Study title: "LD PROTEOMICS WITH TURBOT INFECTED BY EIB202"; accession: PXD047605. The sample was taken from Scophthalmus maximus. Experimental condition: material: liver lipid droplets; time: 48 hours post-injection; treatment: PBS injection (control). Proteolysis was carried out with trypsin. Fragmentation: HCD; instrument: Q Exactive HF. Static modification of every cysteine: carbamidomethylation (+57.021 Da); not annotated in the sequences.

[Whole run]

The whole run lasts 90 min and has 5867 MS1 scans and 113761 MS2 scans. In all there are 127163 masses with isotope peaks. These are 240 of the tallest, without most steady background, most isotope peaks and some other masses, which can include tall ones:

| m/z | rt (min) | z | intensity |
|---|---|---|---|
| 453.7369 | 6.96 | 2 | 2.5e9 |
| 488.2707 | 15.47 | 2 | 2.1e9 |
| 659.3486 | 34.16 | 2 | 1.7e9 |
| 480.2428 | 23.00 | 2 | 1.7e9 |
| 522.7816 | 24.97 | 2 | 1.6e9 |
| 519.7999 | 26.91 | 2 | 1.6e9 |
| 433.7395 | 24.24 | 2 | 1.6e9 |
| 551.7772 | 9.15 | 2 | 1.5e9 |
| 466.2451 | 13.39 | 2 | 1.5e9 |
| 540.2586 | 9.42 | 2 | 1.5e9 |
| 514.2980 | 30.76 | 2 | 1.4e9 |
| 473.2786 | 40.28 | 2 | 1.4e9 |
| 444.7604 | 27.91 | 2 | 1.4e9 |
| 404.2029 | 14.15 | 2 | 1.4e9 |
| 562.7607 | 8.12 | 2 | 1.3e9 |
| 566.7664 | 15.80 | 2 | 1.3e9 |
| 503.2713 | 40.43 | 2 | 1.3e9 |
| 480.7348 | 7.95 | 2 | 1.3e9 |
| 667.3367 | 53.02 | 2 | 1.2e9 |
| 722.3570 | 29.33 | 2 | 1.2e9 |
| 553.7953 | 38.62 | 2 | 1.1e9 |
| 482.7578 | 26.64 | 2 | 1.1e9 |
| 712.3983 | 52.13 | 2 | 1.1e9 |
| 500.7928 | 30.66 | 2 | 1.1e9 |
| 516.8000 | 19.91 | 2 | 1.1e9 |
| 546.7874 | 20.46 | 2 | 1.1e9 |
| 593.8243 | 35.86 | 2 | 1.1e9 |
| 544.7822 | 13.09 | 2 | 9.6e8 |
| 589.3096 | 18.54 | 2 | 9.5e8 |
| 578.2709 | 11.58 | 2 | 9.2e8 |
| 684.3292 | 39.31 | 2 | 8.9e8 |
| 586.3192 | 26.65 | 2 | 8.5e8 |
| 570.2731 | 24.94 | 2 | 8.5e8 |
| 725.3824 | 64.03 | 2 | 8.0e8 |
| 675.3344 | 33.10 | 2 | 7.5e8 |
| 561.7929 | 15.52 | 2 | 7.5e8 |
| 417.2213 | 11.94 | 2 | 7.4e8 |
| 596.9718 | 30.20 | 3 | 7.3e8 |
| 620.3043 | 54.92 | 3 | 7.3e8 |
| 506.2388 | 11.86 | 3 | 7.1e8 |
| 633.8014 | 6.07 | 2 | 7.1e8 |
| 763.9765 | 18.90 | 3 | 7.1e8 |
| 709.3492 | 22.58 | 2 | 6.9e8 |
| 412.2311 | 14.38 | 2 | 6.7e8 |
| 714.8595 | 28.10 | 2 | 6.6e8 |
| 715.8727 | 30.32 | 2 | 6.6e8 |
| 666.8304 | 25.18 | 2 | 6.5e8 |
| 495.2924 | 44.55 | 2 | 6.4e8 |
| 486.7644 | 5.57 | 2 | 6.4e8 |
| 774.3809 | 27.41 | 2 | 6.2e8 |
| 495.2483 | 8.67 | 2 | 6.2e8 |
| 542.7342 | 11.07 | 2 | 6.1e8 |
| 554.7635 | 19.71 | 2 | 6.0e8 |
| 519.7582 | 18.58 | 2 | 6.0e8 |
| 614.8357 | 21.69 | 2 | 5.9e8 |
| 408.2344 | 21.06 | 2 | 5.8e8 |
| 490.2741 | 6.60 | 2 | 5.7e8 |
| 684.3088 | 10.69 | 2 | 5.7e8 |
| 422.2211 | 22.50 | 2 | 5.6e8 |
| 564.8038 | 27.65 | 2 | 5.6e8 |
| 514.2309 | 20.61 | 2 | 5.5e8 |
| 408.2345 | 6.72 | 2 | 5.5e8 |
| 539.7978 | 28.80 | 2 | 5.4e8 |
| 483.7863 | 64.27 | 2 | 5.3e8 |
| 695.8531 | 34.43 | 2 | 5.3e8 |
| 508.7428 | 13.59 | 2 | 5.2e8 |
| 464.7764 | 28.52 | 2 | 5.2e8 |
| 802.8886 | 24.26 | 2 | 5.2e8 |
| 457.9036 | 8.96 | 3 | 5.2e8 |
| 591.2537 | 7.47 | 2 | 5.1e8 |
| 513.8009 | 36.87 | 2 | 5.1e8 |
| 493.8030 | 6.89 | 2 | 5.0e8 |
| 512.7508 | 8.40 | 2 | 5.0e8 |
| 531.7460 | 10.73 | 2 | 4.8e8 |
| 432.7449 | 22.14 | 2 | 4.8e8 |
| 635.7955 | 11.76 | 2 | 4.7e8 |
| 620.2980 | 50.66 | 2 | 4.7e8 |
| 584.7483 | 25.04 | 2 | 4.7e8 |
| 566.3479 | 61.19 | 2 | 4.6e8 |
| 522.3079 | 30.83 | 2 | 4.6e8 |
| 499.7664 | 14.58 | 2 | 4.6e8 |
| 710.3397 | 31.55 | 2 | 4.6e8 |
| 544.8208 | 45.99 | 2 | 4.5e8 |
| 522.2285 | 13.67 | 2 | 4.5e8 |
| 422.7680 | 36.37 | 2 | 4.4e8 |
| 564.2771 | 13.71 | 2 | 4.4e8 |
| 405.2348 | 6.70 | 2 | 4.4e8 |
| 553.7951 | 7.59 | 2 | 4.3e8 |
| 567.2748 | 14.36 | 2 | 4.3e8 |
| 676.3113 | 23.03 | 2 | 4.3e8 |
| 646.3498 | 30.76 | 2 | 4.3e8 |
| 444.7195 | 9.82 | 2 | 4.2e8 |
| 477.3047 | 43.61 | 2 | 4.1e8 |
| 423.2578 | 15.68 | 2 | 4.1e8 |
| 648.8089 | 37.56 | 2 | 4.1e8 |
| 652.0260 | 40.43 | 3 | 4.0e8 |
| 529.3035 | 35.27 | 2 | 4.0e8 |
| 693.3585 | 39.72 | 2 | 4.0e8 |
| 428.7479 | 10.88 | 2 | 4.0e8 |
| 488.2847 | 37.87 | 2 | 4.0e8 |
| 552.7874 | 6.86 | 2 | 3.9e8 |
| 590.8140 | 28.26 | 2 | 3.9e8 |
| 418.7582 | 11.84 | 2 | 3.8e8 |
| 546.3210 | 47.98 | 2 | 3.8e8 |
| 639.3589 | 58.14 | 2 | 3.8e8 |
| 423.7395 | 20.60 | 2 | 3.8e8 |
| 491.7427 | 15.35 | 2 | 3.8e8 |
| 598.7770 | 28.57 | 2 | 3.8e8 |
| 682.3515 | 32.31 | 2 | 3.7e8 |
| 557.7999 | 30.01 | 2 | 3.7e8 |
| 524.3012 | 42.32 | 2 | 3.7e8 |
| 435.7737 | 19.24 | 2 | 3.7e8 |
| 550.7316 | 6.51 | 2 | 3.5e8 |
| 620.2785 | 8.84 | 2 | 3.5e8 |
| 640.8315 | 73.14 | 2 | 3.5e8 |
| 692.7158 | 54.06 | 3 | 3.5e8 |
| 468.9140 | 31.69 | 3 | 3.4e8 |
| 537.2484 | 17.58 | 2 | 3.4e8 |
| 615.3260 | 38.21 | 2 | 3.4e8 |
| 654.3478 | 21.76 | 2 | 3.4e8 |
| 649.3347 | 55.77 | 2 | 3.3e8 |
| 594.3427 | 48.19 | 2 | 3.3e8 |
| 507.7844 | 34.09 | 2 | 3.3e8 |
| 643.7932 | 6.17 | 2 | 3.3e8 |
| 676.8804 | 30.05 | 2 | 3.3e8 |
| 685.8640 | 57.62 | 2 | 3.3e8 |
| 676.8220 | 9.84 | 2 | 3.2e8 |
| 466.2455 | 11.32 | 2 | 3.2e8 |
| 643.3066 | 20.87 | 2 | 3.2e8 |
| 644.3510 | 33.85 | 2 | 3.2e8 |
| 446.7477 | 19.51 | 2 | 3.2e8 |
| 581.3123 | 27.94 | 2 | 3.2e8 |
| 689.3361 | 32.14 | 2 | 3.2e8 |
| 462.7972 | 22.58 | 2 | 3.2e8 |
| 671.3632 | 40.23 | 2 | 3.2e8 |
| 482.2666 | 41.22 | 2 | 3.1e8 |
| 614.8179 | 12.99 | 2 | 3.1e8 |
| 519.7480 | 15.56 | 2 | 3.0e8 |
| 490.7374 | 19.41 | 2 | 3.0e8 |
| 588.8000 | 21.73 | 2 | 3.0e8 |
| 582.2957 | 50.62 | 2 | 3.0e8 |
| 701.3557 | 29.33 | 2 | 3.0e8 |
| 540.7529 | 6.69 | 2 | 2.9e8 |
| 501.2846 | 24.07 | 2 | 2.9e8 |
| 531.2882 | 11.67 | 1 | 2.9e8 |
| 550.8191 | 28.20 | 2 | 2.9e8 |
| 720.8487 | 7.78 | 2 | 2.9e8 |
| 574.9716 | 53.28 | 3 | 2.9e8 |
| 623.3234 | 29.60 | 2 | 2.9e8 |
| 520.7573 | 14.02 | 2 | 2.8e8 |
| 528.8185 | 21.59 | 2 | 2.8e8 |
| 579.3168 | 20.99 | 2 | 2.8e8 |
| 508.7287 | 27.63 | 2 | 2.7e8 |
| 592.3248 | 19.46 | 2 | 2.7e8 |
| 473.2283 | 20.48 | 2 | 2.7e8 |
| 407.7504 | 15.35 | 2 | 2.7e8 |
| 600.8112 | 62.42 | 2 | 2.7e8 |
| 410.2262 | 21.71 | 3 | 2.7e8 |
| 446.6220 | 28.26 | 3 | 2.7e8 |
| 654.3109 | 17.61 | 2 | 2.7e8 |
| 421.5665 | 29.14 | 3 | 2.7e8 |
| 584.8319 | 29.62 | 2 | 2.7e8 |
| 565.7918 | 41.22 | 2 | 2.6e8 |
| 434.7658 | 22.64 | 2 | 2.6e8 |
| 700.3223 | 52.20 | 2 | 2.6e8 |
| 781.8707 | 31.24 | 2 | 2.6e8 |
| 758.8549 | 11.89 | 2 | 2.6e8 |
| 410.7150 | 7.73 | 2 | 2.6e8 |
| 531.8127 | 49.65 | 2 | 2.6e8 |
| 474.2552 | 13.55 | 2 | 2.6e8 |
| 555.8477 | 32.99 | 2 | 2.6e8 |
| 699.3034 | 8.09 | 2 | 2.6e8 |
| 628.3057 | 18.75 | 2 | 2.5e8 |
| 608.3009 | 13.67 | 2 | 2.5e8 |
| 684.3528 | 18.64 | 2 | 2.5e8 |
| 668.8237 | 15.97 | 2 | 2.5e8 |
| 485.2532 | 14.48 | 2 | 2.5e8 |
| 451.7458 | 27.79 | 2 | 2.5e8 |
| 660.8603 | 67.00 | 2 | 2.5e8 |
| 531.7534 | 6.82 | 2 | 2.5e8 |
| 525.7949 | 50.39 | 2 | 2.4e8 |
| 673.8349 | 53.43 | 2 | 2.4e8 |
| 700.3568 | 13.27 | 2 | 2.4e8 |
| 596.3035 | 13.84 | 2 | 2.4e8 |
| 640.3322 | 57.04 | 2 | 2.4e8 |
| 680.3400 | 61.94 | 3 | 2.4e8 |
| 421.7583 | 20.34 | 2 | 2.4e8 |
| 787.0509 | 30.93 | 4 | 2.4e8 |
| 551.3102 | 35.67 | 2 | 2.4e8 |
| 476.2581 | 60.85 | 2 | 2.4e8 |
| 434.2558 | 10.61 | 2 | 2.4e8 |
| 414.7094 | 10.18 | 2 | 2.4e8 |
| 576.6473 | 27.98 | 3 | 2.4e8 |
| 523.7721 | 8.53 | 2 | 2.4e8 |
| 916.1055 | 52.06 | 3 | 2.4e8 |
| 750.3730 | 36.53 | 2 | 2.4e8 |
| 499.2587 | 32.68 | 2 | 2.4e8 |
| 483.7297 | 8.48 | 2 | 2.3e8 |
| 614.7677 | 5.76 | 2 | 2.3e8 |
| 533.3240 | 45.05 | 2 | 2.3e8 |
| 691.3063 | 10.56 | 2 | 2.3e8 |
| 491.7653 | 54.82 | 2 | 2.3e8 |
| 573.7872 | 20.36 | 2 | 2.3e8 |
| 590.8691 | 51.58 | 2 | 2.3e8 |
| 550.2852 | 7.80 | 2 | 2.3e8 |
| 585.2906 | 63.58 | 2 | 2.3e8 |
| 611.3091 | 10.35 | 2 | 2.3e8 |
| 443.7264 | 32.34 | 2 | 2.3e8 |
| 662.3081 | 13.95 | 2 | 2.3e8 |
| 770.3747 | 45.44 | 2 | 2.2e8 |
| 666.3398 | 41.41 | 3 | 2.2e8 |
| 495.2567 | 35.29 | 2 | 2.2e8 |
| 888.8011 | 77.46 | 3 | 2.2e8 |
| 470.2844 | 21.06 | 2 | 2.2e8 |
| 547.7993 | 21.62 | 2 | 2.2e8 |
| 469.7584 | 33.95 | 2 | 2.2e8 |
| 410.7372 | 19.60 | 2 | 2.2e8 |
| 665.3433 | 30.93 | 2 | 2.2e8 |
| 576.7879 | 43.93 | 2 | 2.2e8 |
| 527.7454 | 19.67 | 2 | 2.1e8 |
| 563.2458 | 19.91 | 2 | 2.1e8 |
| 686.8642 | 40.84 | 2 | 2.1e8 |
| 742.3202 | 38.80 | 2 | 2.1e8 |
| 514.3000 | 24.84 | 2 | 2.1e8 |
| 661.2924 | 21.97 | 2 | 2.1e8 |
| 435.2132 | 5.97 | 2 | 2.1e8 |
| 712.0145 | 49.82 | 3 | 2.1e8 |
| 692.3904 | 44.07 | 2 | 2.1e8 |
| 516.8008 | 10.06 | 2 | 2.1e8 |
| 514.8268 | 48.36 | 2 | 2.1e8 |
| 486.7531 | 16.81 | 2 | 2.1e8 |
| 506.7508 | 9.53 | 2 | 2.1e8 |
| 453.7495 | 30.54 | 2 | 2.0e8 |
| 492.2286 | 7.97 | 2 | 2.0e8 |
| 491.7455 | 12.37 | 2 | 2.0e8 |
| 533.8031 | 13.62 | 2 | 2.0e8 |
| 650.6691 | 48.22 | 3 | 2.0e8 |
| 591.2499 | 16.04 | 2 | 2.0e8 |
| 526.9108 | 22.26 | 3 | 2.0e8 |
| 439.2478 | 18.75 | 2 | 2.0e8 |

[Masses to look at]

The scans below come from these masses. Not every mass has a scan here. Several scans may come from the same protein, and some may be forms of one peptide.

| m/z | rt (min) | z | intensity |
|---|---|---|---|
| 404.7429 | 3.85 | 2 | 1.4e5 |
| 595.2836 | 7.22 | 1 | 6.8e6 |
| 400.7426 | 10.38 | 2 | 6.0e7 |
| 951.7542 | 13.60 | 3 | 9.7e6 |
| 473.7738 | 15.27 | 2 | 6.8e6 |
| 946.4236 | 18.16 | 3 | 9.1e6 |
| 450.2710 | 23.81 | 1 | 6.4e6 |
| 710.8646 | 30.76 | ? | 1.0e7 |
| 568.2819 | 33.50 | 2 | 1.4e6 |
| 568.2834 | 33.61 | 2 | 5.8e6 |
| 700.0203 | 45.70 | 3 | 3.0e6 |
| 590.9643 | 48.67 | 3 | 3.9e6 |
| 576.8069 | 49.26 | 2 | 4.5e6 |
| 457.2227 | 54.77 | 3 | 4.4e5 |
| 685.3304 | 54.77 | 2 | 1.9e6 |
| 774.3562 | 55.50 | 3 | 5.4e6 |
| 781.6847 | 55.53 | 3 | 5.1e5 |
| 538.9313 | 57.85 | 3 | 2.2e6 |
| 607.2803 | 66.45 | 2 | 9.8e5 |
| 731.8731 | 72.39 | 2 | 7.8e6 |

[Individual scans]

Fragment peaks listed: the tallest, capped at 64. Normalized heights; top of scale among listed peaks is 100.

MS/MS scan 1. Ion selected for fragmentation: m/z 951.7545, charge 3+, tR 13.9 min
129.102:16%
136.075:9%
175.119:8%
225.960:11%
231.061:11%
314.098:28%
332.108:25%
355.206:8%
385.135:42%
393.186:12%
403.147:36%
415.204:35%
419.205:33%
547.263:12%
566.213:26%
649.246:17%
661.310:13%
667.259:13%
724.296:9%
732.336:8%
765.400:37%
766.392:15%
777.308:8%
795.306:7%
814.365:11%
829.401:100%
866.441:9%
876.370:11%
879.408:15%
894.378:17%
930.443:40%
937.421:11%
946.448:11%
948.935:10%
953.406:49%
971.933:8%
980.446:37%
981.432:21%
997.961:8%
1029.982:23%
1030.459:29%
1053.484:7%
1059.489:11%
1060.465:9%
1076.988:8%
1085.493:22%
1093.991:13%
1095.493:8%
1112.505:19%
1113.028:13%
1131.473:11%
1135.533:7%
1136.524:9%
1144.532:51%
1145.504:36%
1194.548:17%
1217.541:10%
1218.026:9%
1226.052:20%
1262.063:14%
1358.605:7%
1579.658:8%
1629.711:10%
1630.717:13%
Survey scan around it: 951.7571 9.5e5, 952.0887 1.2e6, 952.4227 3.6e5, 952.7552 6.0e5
Annotation: 175.119 y1, 419.205 y3, 547.263 y4, 661.310 y5, 732.336 y6, 829.401 y7, 415.204 y7^2+, 930.443 y8, 1059.489 y9, 1629.711 y14, 879.408 y15^2+, 980.446 y17^2+, 1029.982 y18^2+, 1093.991 y19^2+, 1144.532 y20^2+, 1226.052 y21^2+, 231.061 b2, 332.108 b3, 403.147 b4, 566.213 b5, 667.259 b6, 795.306 b7, 894.378 b8, 981.432 b9, 1579.658 b14, 1218.026 b22^2+, 355.206 y3-64, 765.400 y7-64, 866.441 y8-64, 971.933 y17-17^2+, 1085.493 y19-17^2+, 1135.533 y20-18^2+, 1217.541 y21-17^2+, 314.098 b3-18, 385.135 b4-18, 649.246 b6-18, 777.308 b7-18, 876.370 b8-18, 953.406 b17-18^2+, 1145.504 b21-17^2+, 136.075 Imm-Y, 1630.717 y14 M+1
Peptide call: DDTAYTQVSDKPEEQSETPANQPM(ox)R (secure, 99%)
Source protein: Lysosome membrane protein 2 (scarb2a, A0A346QRX7)

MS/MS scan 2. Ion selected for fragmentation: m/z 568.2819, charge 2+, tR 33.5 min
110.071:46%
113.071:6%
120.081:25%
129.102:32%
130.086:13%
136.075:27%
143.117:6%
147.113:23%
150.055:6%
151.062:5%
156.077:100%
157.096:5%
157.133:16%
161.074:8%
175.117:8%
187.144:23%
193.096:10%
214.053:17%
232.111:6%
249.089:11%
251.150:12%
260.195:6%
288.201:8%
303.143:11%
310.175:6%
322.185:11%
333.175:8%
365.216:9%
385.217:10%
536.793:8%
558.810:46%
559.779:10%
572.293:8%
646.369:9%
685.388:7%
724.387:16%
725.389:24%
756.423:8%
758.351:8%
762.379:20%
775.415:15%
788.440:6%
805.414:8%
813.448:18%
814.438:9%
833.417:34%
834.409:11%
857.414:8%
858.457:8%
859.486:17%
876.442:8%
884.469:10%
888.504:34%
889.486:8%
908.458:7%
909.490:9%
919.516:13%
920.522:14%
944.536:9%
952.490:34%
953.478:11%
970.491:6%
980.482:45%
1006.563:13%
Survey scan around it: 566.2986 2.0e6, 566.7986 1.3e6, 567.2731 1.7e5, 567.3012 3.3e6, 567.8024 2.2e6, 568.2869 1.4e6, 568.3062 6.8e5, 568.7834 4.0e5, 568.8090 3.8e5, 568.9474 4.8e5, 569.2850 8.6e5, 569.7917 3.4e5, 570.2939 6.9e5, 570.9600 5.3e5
Annotation: 156.077 y1, 303.143 y2, 385.217 b3, 762.379 b6, 833.417 b7, 980.482 b8, 805.414 a7, 952.490 a8, 110.071 Imm-H, 120.081 Imm-F
Peptide call: RIDFTEAFH (probable, 95%)
Source protein: Lysosome membrane protein 2 (scarb2a, A0A346QRX7)

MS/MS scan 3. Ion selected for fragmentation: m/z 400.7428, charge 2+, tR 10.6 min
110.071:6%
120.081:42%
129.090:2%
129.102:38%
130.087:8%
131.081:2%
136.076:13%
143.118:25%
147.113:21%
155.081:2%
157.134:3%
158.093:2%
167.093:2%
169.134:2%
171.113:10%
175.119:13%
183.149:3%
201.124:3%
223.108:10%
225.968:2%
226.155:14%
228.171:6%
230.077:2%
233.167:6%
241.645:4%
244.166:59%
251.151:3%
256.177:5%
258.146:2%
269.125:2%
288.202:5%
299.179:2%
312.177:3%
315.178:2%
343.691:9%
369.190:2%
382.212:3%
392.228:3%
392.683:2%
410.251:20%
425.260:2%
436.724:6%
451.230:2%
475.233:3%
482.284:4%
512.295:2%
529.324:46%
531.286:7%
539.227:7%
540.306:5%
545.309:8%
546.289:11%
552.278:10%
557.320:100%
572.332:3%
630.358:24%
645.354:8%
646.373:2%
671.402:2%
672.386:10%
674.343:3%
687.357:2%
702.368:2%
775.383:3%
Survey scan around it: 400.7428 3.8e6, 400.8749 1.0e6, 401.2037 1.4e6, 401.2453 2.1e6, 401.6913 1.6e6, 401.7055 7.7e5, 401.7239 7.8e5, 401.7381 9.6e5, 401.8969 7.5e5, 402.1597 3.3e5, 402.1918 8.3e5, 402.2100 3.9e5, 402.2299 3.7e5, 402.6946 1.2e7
Annotation: 147.113 y1, 244.166 y2, 545.309 y5, 256.177 b2, 410.251 b4, 557.320 b5, 129.102 y1-18, 130.087 y1-17, 226.155 y2-18, 529.324 a5, 392.228 p-17^2+, 155.081 internal PG, 120.081 Imm-F
Peptide call: RVPGFPK (probable, 95%)
Source protein: Lysosome membrane protein 2 (scarb2a, A0A346QRX7)

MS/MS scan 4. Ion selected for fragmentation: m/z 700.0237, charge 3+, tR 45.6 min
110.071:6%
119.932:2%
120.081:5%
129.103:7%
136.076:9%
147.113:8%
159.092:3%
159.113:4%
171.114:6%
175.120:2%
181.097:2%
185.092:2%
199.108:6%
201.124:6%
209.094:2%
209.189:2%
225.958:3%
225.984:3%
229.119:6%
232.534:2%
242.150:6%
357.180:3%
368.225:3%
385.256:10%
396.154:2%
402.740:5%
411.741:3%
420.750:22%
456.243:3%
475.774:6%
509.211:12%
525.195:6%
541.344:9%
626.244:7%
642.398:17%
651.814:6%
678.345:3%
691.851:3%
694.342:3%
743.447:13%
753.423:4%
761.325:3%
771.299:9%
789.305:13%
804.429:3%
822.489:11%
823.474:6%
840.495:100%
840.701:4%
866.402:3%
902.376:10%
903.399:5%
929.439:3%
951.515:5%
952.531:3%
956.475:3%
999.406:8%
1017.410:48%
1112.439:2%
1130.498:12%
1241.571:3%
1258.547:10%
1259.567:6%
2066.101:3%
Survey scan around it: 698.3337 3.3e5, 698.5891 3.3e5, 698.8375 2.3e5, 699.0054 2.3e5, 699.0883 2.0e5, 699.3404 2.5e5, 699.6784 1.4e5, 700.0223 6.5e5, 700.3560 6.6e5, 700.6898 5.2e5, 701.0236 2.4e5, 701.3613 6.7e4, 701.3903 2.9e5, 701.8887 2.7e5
Annotation: 175.120 y1, 385.256 y3, 541.344 y5, 642.398 y6, 743.447 y7, 840.495 y8, 420.750 y8^2+, 396.154 b3, 525.195 b4, 626.244 b5, 789.305 b6, 902.376 b7, 1017.410 b8, 509.211 b8^2+, 1130.498 b9, 1258.547 b10, 368.225 y3-17, 822.489 y8-18, 823.474 y8-17, 411.741 y8-18^2+, 951.515 y9-17, 475.774 y9-18^2+, 771.299 b6-18, 999.406 b8-18, 694.342 p-17^3+, 171.114 internal PT-28, 181.097 internal PT-18, 199.108 internal PT, 201.124 internal LD-28, 229.119 internal LD, 242.150 internal LQ, 456.243 internal PTTGV, 110.071 Imm-H, 136.076 Imm-Y
Peptide call: EEHETYLDLQPTTGVPIR (secure, 99%)
Source protein: Lysosome membrane protein 2 (scarb2a, A0A346QRX7)

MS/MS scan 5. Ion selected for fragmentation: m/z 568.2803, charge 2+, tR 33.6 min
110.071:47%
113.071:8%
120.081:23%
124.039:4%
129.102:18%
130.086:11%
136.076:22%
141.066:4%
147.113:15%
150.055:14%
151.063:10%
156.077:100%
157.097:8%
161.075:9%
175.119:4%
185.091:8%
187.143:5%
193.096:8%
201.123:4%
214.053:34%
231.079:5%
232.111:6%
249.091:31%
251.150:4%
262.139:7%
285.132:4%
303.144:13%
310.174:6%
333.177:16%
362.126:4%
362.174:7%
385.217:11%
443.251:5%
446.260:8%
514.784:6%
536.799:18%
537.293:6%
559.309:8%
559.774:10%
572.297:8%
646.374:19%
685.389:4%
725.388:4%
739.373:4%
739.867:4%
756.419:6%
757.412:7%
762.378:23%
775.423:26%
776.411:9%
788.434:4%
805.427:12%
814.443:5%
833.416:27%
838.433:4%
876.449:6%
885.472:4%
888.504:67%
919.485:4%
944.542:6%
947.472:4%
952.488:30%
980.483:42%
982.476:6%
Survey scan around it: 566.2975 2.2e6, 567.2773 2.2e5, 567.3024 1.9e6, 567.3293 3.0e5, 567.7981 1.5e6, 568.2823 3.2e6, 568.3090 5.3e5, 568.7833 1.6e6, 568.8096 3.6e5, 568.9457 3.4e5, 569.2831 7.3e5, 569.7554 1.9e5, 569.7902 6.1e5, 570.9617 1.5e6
Same precursor as scan 2 and at about the same time. The peaks in common include that scan's b3, b6, b7, b8, y1 and y2.
Annotation: 156.077 y1, 303.144 y2, 385.217 b3, 762.378 b6, 833.416 b7, 980.483 b8, 285.132 y2-18, 952.488 a8, 110.071 Imm-H, 120.081 Imm-F
Peptide call: RIDFTEAFH (probable, 95%)
Source protein: Lysosome membrane protein 2 (scarb2a, A0A346QRX7)

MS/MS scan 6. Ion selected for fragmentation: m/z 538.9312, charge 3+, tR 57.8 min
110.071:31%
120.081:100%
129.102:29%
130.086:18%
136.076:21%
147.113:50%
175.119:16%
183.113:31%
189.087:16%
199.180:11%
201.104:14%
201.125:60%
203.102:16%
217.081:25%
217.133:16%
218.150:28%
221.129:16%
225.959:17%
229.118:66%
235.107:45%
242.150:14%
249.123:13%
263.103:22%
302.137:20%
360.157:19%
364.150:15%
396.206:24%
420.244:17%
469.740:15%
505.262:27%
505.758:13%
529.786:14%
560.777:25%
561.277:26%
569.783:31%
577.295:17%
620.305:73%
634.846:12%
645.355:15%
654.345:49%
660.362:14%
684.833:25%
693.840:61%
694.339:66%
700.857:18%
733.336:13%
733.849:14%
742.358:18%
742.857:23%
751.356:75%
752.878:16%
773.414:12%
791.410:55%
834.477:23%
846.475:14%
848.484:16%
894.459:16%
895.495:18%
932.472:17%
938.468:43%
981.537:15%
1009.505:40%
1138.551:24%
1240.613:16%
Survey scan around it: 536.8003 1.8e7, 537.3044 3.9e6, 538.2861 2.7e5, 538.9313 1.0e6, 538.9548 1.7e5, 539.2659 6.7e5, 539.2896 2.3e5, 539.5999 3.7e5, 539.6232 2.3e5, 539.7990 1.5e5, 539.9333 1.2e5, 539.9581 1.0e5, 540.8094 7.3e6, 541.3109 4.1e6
Annotation: 147.113 y1, 218.150 y2, 420.244 y4, 654.345 y6, 791.410 y7, 396.206 y7^2+, 938.468 y8, 469.740 y8^2+, 1009.505 y9, 505.262 y9^2+, 1138.551 y10, 569.783 y10^2+, 620.305 y11^2+, 693.840 y12^2+, 751.356 y13^2+, 229.118 b2, 129.102 y1-18, 130.086 y1-17, 560.777 y10-18^2+, 561.277 y10-17^2+, 684.833 y12-18^2+, 742.358 y13-18^2+, 201.125 a2, 203.102 internal TT, 221.129 internal FT-28, 235.107 internal SF, 249.123 internal FT, 263.103 internal DF, 302.137 internal TEA, 364.150 internal DFT, 110.071 Imm-H, 120.081 Imm-F, 694.339 y12^2+ M+1, 742.857 y13-18^2+ M+1
Peptide call: IDFTEAFHSFTTAK (secure, 99%)
Source protein: Lysosome membrane protein 2 (scarb2a, A0A346QRX7)

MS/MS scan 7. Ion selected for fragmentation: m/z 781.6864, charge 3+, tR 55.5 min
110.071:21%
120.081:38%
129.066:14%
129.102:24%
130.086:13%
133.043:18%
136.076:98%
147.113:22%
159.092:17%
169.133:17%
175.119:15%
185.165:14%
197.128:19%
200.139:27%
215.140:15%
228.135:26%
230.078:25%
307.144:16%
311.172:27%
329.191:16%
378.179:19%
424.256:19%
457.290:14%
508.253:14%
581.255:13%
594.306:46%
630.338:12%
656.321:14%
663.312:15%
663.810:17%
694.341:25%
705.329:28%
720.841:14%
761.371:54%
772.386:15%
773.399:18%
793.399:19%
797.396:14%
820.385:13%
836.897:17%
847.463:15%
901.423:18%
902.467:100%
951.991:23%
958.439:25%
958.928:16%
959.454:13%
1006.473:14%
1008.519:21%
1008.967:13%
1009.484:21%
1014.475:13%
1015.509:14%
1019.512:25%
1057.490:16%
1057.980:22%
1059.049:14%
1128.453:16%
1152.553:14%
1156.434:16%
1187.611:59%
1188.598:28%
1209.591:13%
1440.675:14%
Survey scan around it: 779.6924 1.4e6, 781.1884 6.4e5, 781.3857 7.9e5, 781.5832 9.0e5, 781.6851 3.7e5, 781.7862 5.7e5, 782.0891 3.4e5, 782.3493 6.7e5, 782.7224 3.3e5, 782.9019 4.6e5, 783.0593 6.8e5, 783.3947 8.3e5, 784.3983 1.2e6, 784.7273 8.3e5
Annotation: 147.113 y1, 847.463 y8, 1019.512 y10, 1187.611 y12, 594.306 y12^2+, 797.396 y15^2+, 901.423 y17^2+, 958.439 y18^2+, 1008.967 y19^2+, 1057.490 y20^2+, 705.329 y20^3+, 230.078 b2, 1156.434 b10, 129.102 y1-18, 130.086 y1-17, 120.081 Imm-F, 133.043 Imm-C(cam)
Peptide call: DNPTNEGFCVPAGDCLGTGVLK, carrying a sodium ion in place of a proton (+21.982 Da) at an undetermined site (uncertain, 40%)
Source protein: Lysosome membrane protein 2 (scarb2a, A0A346QRX7), if the peptide is right

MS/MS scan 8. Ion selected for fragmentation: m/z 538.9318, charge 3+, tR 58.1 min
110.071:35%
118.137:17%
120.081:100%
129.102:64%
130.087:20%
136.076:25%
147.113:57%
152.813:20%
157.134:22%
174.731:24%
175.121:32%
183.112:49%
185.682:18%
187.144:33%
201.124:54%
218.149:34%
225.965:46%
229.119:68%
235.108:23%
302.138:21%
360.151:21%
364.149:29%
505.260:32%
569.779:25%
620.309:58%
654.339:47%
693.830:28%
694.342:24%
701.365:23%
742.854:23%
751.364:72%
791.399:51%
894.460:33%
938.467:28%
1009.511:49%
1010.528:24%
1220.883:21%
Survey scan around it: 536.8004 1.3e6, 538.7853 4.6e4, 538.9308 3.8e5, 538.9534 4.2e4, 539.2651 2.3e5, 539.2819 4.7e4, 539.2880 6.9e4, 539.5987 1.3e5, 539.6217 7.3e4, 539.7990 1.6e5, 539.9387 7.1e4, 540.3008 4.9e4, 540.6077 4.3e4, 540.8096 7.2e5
Same precursor as scan 6 and at about the same time. Shared peaks include scan 6's y7, y8, y9, y9^2+, y10^2+, y11^2+, y12^2+ and y13^2+.
Annotation: 147.113 y1, 218.149 y2, 654.339 y6, 791.399 y7, 938.467 y8, 1009.511 y9, 505.260 y9^2+, 569.779 y10^2+, 620.309 y11^2+, 693.830 y12^2+, 751.364 y13^2+, 229.119 b2, 129.102 y1-18, 130.087 y1-17, 201.124 a2, 235.108 internal SF, 364.149 internal DFT, 110.071 Imm-H, 120.081 Imm-F
Peptide call: IDFTEAFHSFTTAK (secure, 99%)
Source protein: Lysosome membrane protein 2 (scarb2a, A0A346QRX7)

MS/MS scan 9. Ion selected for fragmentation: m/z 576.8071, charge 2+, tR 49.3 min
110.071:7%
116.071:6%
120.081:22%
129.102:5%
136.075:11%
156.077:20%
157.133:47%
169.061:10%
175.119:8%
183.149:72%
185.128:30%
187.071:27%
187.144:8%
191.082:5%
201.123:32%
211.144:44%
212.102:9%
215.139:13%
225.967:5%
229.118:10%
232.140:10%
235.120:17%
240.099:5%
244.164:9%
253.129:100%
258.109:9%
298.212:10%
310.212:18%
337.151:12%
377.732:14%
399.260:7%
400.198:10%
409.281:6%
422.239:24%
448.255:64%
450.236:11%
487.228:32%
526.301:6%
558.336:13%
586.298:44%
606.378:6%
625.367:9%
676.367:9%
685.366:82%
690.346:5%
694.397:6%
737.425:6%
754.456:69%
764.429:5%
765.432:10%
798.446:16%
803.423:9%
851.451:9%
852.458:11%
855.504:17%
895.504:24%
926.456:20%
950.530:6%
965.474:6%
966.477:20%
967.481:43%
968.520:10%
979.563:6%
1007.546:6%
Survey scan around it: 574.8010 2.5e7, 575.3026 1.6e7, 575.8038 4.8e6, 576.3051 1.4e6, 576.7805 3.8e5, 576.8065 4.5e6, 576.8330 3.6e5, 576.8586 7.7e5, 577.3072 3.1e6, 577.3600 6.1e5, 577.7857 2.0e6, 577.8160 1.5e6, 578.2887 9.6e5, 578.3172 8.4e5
Annotation: 156.077 y1, 253.129 y2, 400.198 y3, 487.228 y4, 586.298 y5, 685.366 y6, 798.446 y7, 895.504 y8, 448.255 y8^2+, 187.071 b2, 258.109 b3, 235.120 y2-18, 169.061 b2-18, 240.099 b3-18, 337.151 b4-18, 450.236 b5-18, 183.149 internal PI-28, 211.144 internal PI, 310.212 internal PIV, 399.260 internal IVVS, 409.281 internal PIVV, 110.071 Imm-H, 120.081 Imm-F
Peptide call: EGAPIVVSFPH (secure, 99%)
Source protein: Lysosome membrane protein 2 (scarb2a, A0A346QRX7)

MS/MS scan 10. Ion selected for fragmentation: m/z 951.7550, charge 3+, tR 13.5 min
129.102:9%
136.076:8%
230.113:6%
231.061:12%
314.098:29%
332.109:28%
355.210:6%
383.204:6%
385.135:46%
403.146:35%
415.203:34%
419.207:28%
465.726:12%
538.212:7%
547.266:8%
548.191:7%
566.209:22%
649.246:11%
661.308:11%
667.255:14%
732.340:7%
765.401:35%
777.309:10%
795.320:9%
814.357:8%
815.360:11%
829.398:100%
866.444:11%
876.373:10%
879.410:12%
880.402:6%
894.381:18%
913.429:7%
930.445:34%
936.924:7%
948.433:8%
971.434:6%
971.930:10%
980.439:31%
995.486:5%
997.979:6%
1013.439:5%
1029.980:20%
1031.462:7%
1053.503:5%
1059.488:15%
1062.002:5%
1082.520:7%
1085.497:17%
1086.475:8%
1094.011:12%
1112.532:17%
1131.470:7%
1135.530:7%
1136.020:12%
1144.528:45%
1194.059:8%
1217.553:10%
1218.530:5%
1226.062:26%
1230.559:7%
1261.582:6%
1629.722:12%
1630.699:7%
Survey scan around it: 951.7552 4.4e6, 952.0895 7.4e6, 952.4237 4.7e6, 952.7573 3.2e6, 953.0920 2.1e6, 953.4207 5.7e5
Same precursor as scan 1 and at about the same time. Recurring here: that scan's y9, y14, y15^2+, y17^2+, y18^2+, y19^2+, y20^2+ and y21^2+.
Annotation: 419.207 y3, 547.266 y4, 661.308 y5, 732.340 y6, 829.398 y7, 415.203 y7^2+, 930.445 y8, 465.726 y8^2+, 1059.488 y9, 1629.722 y14, 815.360 y14^2+, 879.410 y15^2+, 936.924 y16^2+, 980.439 y17^2+, 1029.980 y18^2+, 1094.011 y19^2+, 1144.528 y20^2+, 1226.062 y21^2+, 1261.582 y22^2+, 231.061 b2, 332.109 b3, 403.146 b4, 566.209 b5, 667.255 b6, 795.320 b7, 894.381 b8, 355.210 y3-64, 765.401 y7-64, 383.204 y7-64^2+, 866.444 y8-64, 995.486 y9-64, 1082.520 y10-64, 971.434 y17-18^2+, 971.930 y17-17^2+, 997.979 y18-64^2+, 1062.002 y19-64^2+, 1085.497 y19-17^2+, 1112.532 y20-64^2+, 1135.530 y20-18^2+, 1136.020 y20-17^2+, 1194.059 y21-64^2+, 1217.553 y21-17^2+, 314.098 b3-18, 385.135 b4-18, 649.246 b6-18, 777.309 b7-18, 876.373 b8-18, 538.212 a5, 230.113 internal TQ, 136.076 Imm-Y
Peptide call: DDTAYTQVSDKPEEQSETPANQPM(ox)R (secure, 99%)
Source protein: Lysosome membrane protein 2 (scarb2a, A0A346QRX7)

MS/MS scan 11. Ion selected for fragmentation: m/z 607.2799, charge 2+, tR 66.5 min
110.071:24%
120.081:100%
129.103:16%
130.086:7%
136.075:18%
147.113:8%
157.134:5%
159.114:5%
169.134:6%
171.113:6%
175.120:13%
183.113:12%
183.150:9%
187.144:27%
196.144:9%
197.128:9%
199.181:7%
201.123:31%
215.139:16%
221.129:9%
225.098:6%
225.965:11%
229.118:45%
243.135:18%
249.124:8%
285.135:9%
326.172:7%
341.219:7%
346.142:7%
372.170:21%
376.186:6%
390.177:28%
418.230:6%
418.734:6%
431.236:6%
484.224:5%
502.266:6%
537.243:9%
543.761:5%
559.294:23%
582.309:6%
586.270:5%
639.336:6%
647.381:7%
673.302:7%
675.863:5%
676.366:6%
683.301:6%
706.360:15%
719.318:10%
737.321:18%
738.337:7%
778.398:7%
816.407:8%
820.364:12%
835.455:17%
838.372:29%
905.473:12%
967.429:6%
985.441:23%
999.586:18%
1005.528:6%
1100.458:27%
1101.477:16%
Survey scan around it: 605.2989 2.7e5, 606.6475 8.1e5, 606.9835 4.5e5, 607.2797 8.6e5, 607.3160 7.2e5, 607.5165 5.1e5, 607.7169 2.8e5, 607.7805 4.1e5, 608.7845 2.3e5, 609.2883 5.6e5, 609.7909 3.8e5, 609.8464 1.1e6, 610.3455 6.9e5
Relative to scan 6, this peptide measures about 401.23 Da lighter. Shared peaks include that scan's b2. Moved by the same mass: that scan's y7 to 390.177 (y3 here), y8 to 537.243 (y4 here), y10 to 737.321 (y6 here).
Annotation: 390.177 y3, 537.243 y4, 737.321 y6, 838.372 y7, 985.441 y8, 1100.458 y9, 229.118 b2, 376.186 b3, 372.170 y3-18, 719.318 y6-18, 820.364 y7-18, 967.429 y8-18, 201.123 a2, 221.129 internal FT-28, 225.098 internal HS, 249.124 internal FT, 285.135 internal FH, 110.071 Imm-H, 120.081 Imm-F
Peptide call: IDFTEAFHSF (secure, 99%)
Source protein: Lysosome membrane protein 2 (scarb2a, A0A346QRX7)

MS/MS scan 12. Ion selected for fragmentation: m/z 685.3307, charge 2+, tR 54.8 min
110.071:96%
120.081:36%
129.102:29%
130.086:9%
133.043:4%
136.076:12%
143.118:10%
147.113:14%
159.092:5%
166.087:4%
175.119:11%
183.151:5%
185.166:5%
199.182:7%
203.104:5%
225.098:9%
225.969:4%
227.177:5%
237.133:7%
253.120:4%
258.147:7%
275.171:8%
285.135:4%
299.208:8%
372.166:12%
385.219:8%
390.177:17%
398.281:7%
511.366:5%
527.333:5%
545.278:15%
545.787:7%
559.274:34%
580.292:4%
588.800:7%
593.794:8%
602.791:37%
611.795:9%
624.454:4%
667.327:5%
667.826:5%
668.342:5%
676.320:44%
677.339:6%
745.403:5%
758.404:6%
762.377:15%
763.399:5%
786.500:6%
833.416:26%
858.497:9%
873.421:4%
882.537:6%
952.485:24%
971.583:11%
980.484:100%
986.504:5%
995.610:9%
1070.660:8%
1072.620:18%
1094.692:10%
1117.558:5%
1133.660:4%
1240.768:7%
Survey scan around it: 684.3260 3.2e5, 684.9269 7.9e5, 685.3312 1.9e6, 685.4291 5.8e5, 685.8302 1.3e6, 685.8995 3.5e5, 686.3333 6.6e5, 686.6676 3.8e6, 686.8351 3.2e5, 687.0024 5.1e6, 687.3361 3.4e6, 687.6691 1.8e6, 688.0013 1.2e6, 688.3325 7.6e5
Compared with scan 2, this peptide measures about 234.10 Da heavier. Recurring here: that scan's b3, b6, b7 and b8. Moved by the same mass: that scan's y1 to 390.177 (y3 here).
Annotation: 166.087 y1, 253.120 y2, 390.177 y3, 385.219 b3, 762.377 b6, 833.416 b7, 980.484 b8, 559.274 b9^2+, 602.791 b10^2+, 372.166 y3-18, 952.485 a8, 676.320 p-18^2+, 225.098 internal HS, 285.135 internal FH, 110.071 Imm-H, 120.081 Imm-F
Peptide call: RIDFTEAFHSF (secure, 99%)
Source protein: Lysosome membrane protein 2 (scarb2a, A0A346QRX7)

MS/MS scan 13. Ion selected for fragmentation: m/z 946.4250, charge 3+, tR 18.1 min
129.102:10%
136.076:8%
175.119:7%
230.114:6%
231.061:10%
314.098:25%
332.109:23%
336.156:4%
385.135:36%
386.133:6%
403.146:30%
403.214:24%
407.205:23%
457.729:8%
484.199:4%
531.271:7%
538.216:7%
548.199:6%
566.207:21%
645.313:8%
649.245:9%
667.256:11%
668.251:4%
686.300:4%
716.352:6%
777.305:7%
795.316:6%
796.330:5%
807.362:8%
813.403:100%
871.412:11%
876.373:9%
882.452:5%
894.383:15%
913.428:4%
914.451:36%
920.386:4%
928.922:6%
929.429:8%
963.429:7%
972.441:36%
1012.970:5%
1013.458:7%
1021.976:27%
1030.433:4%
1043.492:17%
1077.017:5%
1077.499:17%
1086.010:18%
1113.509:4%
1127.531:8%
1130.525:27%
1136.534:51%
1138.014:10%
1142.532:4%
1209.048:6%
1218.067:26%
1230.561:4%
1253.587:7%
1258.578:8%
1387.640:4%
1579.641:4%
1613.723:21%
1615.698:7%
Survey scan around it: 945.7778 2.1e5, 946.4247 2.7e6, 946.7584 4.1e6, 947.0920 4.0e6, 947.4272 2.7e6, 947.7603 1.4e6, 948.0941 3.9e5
Relative to scan 1, this peptide measures about 15.99 Da lighter. Shared peaks include scan 1's b2, b3, b4, b5, b6, b7, b8 and y1. Shifted by that mass: that scan's y3 to 403.214, y4 to 531.271, y5 to 645.313, y6 to 716.352, y7 to 813.403.
Annotation: 175.119 y1, 403.214 y3, 531.271 y4, 645.313 y5, 716.352 y6, 813.403 y7, 407.205 y7^2+, 914.451 y8, 457.729 y8^2+, 1043.492 y9, 1130.525 y10, 1258.578 y11, 1613.723 y14, 807.362 y14^2+, 871.412 y15^2+, 928.922 y16^2+, 972.441 y17^2+, 1021.976 y18^2+, 1086.010 y19^2+, 1136.534 y20^2+, 1218.067 y21^2+, 1253.587 y22^2+, 231.061 b2, 332.109 b3, 403.146 b4, 566.207 b5, 667.256 b6, 795.316 b7, 894.383 b8, 1113.509 y10-17, 963.429 y17-18^2+, 1012.970 y18-18^2+, 1013.458 y18-17^2+, 1077.499 y19-17^2+, 1127.531 y20-18^2+, 1209.048 y21-18^2+, 314.098 b3-18, 385.135 b4-18, 548.199 b5-18, 649.245 b6-18, 777.305 b7-18, 876.373 b8-18, 538.216 a5, 230.114 internal TQ, 336.156 internal TAY, 136.076 Imm-Y, 929.429 y16^2+ M+1
Peptide call: DDTAYTQVSDKPEEQSETPANQPMR (secure, 99%)
Source protein: Lysosome membrane protein 2 (scarb2a, A0A346QRX7)

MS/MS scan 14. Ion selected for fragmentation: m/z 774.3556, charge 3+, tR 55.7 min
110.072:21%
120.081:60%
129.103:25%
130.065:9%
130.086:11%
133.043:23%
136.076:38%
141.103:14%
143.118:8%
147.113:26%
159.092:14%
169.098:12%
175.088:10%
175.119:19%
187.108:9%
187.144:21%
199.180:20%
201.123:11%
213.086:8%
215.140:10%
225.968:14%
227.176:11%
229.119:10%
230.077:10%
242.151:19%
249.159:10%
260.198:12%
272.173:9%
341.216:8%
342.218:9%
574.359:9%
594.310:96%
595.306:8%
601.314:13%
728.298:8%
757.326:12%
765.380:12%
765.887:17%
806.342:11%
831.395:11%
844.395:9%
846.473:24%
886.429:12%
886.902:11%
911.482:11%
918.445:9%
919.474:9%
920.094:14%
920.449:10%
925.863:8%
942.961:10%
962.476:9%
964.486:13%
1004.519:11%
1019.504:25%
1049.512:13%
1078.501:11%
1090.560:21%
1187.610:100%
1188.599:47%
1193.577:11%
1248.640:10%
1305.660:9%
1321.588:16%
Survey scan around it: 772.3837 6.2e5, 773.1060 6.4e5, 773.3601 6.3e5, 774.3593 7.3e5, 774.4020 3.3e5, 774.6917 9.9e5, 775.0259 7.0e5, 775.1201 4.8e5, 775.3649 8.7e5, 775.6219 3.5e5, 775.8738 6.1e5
Annotation: 147.113 y1, 260.198 y2, 574.359 y6, 1090.560 y11, 1187.610 y12, 594.310 y12^2+, 230.077 b2, 129.103 y1-18, 130.086 y1-17, 120.081 Imm-F, 133.043 Imm-C(cam)
Peptide call: DNPTNEGFCVPAGDCLGTGVLK (probable, 90%)
Source protein: Lysosome membrane protein 2 (scarb2a, A0A346QRX7)

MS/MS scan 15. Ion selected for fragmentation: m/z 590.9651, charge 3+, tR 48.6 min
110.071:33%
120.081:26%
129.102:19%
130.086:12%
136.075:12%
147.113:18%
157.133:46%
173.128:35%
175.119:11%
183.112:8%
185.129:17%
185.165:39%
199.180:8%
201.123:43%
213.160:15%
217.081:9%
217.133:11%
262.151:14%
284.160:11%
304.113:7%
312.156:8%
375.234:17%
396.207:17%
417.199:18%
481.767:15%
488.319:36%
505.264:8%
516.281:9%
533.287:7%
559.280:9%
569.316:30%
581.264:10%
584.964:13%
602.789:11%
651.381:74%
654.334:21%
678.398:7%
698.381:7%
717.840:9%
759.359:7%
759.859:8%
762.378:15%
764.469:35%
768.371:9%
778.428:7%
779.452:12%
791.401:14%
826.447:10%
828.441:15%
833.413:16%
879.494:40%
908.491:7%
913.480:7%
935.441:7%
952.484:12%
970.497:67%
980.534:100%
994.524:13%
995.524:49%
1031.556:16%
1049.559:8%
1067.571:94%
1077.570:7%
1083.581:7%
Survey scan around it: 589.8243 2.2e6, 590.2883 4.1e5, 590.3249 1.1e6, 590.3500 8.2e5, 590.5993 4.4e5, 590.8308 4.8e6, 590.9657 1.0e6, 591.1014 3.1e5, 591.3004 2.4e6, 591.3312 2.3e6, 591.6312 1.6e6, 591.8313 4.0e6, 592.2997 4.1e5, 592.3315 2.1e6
Against scan 8, this peptide measures about 156.10 Da heavier. Recurring here: scan 8's y1, y6, y7 and y9^2+.
Annotation: 147.113 y1, 284.160 y5^2+, 654.334 y6, 791.401 y7, 396.207 y7^2+, 505.264 y9^2+, 762.378 b6, 833.413 b7, 559.280 b9^2+, 602.789 b10^2+, 129.102 y1-18, 130.086 y1-17, 201.123 y2-17, 717.840 b12-18^2+, 768.371 b13-18^2+, 584.964 p-18^3+, 110.071 Imm-H, 120.081 Imm-F
Peptide call: RIDFTEAFHSFTTAK (probable, 90%)
Source protein: Lysosome membrane protein 2 (scarb2a, A0A346QRX7)
Another precursor seems to contribute: VLGSGAFGTVFK [z=2] - 213.160 b2, 698.381 y6, 826.447 y8, 913.480 y9, 970.497 y10, 1083.581 y11

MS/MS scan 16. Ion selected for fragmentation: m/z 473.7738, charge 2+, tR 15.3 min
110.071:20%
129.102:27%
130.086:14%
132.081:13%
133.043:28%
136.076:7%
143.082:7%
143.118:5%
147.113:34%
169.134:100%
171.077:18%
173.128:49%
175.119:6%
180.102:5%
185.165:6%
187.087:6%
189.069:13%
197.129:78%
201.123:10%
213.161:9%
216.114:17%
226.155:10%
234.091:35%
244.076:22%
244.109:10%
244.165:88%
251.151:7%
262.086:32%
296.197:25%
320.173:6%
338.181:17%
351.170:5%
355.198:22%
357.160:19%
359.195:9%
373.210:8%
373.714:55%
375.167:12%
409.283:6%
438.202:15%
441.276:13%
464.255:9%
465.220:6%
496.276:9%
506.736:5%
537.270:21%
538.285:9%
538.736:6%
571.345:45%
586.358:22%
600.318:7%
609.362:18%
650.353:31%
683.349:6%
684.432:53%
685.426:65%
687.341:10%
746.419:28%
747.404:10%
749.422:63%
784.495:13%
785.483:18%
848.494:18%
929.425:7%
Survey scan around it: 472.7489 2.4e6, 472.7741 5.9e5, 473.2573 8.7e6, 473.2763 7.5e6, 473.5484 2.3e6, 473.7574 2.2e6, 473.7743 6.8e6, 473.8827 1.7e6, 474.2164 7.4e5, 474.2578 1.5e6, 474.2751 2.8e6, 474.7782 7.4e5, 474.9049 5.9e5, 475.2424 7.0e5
Annotation: 147.113 y1, 351.170 y3, 438.202 y4, 537.270 y5, 650.353 y6, 749.422 y7, 848.494 y8, 197.129 b2, 296.197 b3, 409.283 b4, 129.102 y1-18, 130.086 y1-17, 586.358 y6-64, 685.426 y7-64, 784.495 y8-64, 169.134 a2, 441.276 p-64^2+
Peptide call: PVVIVSGM(ox)K selected as M+1 (probable, 85%)
Source protein: Cytochrome P450 2F2-like (LOC118315599, A0A8D3CZF8)
Another precursor seems to contribute: SIHLSYVK [z=2] - 201.123 b2, 338.181 b3, 496.276 y4, 609.362 y5, 746.419 y6

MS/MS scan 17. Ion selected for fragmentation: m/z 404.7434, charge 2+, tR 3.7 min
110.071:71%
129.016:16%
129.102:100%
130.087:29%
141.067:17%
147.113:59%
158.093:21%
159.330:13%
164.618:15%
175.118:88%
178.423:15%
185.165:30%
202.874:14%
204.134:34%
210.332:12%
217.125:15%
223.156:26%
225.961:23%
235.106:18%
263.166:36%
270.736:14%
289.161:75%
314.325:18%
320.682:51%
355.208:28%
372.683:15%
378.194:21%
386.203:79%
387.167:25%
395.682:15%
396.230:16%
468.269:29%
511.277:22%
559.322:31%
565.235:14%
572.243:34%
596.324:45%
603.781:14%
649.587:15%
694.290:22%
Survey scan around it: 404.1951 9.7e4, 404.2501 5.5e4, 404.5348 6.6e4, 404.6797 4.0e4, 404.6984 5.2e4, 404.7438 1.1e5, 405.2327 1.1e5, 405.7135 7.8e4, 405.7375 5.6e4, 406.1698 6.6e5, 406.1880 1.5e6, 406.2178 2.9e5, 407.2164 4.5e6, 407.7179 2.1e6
Annotation: -
Peptide call: no peptide assigned

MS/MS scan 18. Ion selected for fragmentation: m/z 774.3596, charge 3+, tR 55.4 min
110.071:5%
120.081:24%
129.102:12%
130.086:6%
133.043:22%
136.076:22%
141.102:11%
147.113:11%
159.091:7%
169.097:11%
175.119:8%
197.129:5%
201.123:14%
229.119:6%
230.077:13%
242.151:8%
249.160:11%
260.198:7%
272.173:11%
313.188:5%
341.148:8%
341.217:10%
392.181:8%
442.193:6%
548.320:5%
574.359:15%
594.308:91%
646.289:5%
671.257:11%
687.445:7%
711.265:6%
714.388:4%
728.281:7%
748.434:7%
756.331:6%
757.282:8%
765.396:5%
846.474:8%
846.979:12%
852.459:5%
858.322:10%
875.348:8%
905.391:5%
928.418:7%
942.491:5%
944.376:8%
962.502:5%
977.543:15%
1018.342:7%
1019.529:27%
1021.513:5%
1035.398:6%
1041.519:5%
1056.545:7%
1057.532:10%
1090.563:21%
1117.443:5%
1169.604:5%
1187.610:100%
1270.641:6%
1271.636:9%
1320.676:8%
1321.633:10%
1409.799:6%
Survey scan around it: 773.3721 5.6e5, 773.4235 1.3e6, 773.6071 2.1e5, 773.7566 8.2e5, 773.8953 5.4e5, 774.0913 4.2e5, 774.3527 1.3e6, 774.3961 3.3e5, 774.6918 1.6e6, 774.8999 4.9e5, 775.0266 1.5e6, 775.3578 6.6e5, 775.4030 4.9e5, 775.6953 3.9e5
Same precursor as scan 14 and at about the same time. Recurring here: scan 14's b2, y1, y2, y6, y11, y12 and y12^2+.
Annotation: 147.113 y1, 260.198 y2, 574.359 y6, 687.445 y7, 962.502 y9, 1019.529 y10, 1090.563 y11, 1187.610 y12, 594.308 y12^2+, 230.077 b2, 671.257 b6, 728.281 b7, 875.348 b8, 1035.398 b9, 129.102 y1-18, 130.086 y1-17, 1169.604 y12-18, 711.265 b7-17, 858.322 b8-17, 1018.342 b9-17, 1117.443 b10-17, 141.102 internal PA-28, 169.097 internal PA, 197.129 internal VP, 341.148 internal PAGD, 442.193 internal PTNE, 646.289 internal PTNEGF, 120.081 Imm-F, 133.043 Imm-C(cam)
Peptide call: DNPTNEGFCVPAGDCLGTGVLK (secure, 99%)
Source protein: Lysosome membrane protein 2 (scarb2a, A0A346QRX7)

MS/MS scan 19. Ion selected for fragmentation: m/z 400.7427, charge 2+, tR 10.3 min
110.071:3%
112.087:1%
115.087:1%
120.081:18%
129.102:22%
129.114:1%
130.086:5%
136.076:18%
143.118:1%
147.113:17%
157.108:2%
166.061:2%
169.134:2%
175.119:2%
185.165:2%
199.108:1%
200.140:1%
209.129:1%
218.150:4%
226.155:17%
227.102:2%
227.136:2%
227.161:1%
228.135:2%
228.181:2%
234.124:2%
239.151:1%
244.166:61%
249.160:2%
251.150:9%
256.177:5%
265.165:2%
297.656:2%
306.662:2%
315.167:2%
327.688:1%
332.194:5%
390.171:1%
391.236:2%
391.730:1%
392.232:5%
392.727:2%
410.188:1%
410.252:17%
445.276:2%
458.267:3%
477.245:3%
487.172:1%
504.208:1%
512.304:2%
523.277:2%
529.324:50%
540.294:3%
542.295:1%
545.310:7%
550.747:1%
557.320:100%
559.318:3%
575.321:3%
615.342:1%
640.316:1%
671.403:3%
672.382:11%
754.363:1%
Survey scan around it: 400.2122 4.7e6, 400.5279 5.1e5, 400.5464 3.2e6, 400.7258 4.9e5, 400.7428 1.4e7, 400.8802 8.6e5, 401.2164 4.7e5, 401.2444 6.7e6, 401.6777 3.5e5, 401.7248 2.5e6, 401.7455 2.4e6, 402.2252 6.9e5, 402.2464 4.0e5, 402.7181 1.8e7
The same precursor as scan 3 and at about the same time. Shared peaks include scan 3's b2, b4, b5, y1, y2 and y5.
Annotation: 147.113 y1, 244.166 y2, 391.236 y3, 545.310 y5, 256.177 b2, 410.252 b4, 557.320 b5, 327.688 b6^2+, 129.102 y1-18, 130.086 y1-17, 226.155 y2-18, 227.136 y2-17, 239.151 b2-17, 540.294 b5-17, 129.114 a1, 228.181 a2, 529.324 a5, 392.232 p-17^2+, 112.087 Imm-R-17, 120.081 Imm-F
Peptide call: RVPGFPK (probable, 85%)
Source protein: Lysosome membrane protein 2 (scarb2a, A0A346QRX7)
Another precursor seems to contribute: LHPEYNINAK [z=3] - 218.150 y2, 251.150 b2, 332.194 y3, 445.276 y4, 477.245 b4, 559.318 y5

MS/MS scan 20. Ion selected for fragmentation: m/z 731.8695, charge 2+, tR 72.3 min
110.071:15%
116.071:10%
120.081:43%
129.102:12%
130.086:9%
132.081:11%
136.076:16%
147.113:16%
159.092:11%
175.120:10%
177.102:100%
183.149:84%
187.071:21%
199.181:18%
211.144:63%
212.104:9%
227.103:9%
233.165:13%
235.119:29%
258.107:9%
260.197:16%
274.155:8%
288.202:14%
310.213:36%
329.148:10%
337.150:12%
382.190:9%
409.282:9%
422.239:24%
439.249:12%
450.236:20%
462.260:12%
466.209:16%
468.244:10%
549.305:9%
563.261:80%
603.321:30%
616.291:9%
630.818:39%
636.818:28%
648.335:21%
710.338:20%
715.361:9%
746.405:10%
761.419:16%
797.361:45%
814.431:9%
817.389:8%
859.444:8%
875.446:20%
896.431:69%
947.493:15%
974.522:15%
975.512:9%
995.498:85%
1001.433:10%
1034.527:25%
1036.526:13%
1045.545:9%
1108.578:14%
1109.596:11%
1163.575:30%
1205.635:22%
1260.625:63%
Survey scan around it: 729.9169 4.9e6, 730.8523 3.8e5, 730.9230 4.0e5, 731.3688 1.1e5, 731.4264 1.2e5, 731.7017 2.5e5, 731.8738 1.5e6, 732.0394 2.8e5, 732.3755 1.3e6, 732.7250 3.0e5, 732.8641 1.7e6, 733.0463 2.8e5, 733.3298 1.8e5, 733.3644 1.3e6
Against scan 9, the neutral mass is about 310.12 Da heavier. The peaks in common include scan 9's b2 and b3. Moved by the same mass: scan 9's y1 to 466.209 (y3 here), y2 to 563.261 (y4 here), y4 to 797.361 (y6 here), y5 to 896.431 (y7 here), y6 to 995.498 (y8 here).
Annotation: 329.148 y2, 466.209 y3, 563.261 y4, 797.361 y6, 896.431 y7, 995.498 y8, 1108.578 y9, 1205.635 y10, 603.321 y10^2+, 187.071 b2, 258.107 b3, 468.244 b5, 337.150 b4-18, 450.236 b5-18, 549.305 b6-18, 310.213 internal PIV, 382.190 internal FPH, 409.282 internal PIVV, 110.071 Imm-H, 120.081 Imm-F, 136.076 Imm-Y
Peptide call: EGAPIVVSFPHFY (secure, 99%)
Source protein: Lysosome membrane protein 2 (scarb2a, A0A346QRX7)

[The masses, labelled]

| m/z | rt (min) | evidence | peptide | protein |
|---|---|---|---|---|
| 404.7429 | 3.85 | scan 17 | no label | - |
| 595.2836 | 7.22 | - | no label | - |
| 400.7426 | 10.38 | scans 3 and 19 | RVPGFPK | scarb2a |
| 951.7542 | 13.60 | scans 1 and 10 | DDTAYTQVSDKPEEQSETPANQPM(ox)R | scarb2a |
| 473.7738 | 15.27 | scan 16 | PVVIVSGM(ox)K selected as M+1 | Cytochrome P450 2F2-like (A0A8D3CZF8) |
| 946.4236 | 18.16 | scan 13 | DDTAYTQVSDKPEEQSETPANQPMR | scarb2a |
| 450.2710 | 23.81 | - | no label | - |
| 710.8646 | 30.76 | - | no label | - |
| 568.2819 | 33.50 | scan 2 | RIDFTEAFH | scarb2a |
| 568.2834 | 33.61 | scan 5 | RIDFTEAFH | scarb2a |
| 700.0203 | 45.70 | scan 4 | EEHETYLDLQPTTGVPIR | scarb2a |
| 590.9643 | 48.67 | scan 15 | RIDFTEAFHSFTTAK | scarb2a |
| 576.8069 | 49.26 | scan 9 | EGAPIVVSFPH | scarb2a |
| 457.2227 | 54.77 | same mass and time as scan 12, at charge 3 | RIDFTEAFHSF | scarb2a |
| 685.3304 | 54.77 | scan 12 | RIDFTEAFHSF | scarb2a |
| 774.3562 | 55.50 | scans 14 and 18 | DNPTNEGFCVPAGDCLGTGVLK | scarb2a |
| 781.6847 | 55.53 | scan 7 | DNPTNEGFCVPAGDCLGTGVLK with a sodium ion in place of a proton (+21.982 Da) (unlocalised) (only a guess) | scarb2a, if the peptide is right |
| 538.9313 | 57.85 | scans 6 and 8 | IDFTEAFHSFTTAK | scarb2a |
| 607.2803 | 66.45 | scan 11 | IDFTEAFHSF | scarb2a |
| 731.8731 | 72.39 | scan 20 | EGAPIVVSFPHFY | scarb2a |

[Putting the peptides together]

- Scans 1, 2, 3, 4, 5, 6, 8, 9, 10, 11, 12, 13, 14, 15, 18, 19 and 20: 11 peptides of Lysosome membrane protein 2 (scarb2a, A0A346QRX7). These scans cover residues 311-332, 338-350, 368-385, 398-404 and 476-515 of its 530 residues. Scan 7 may belong here too.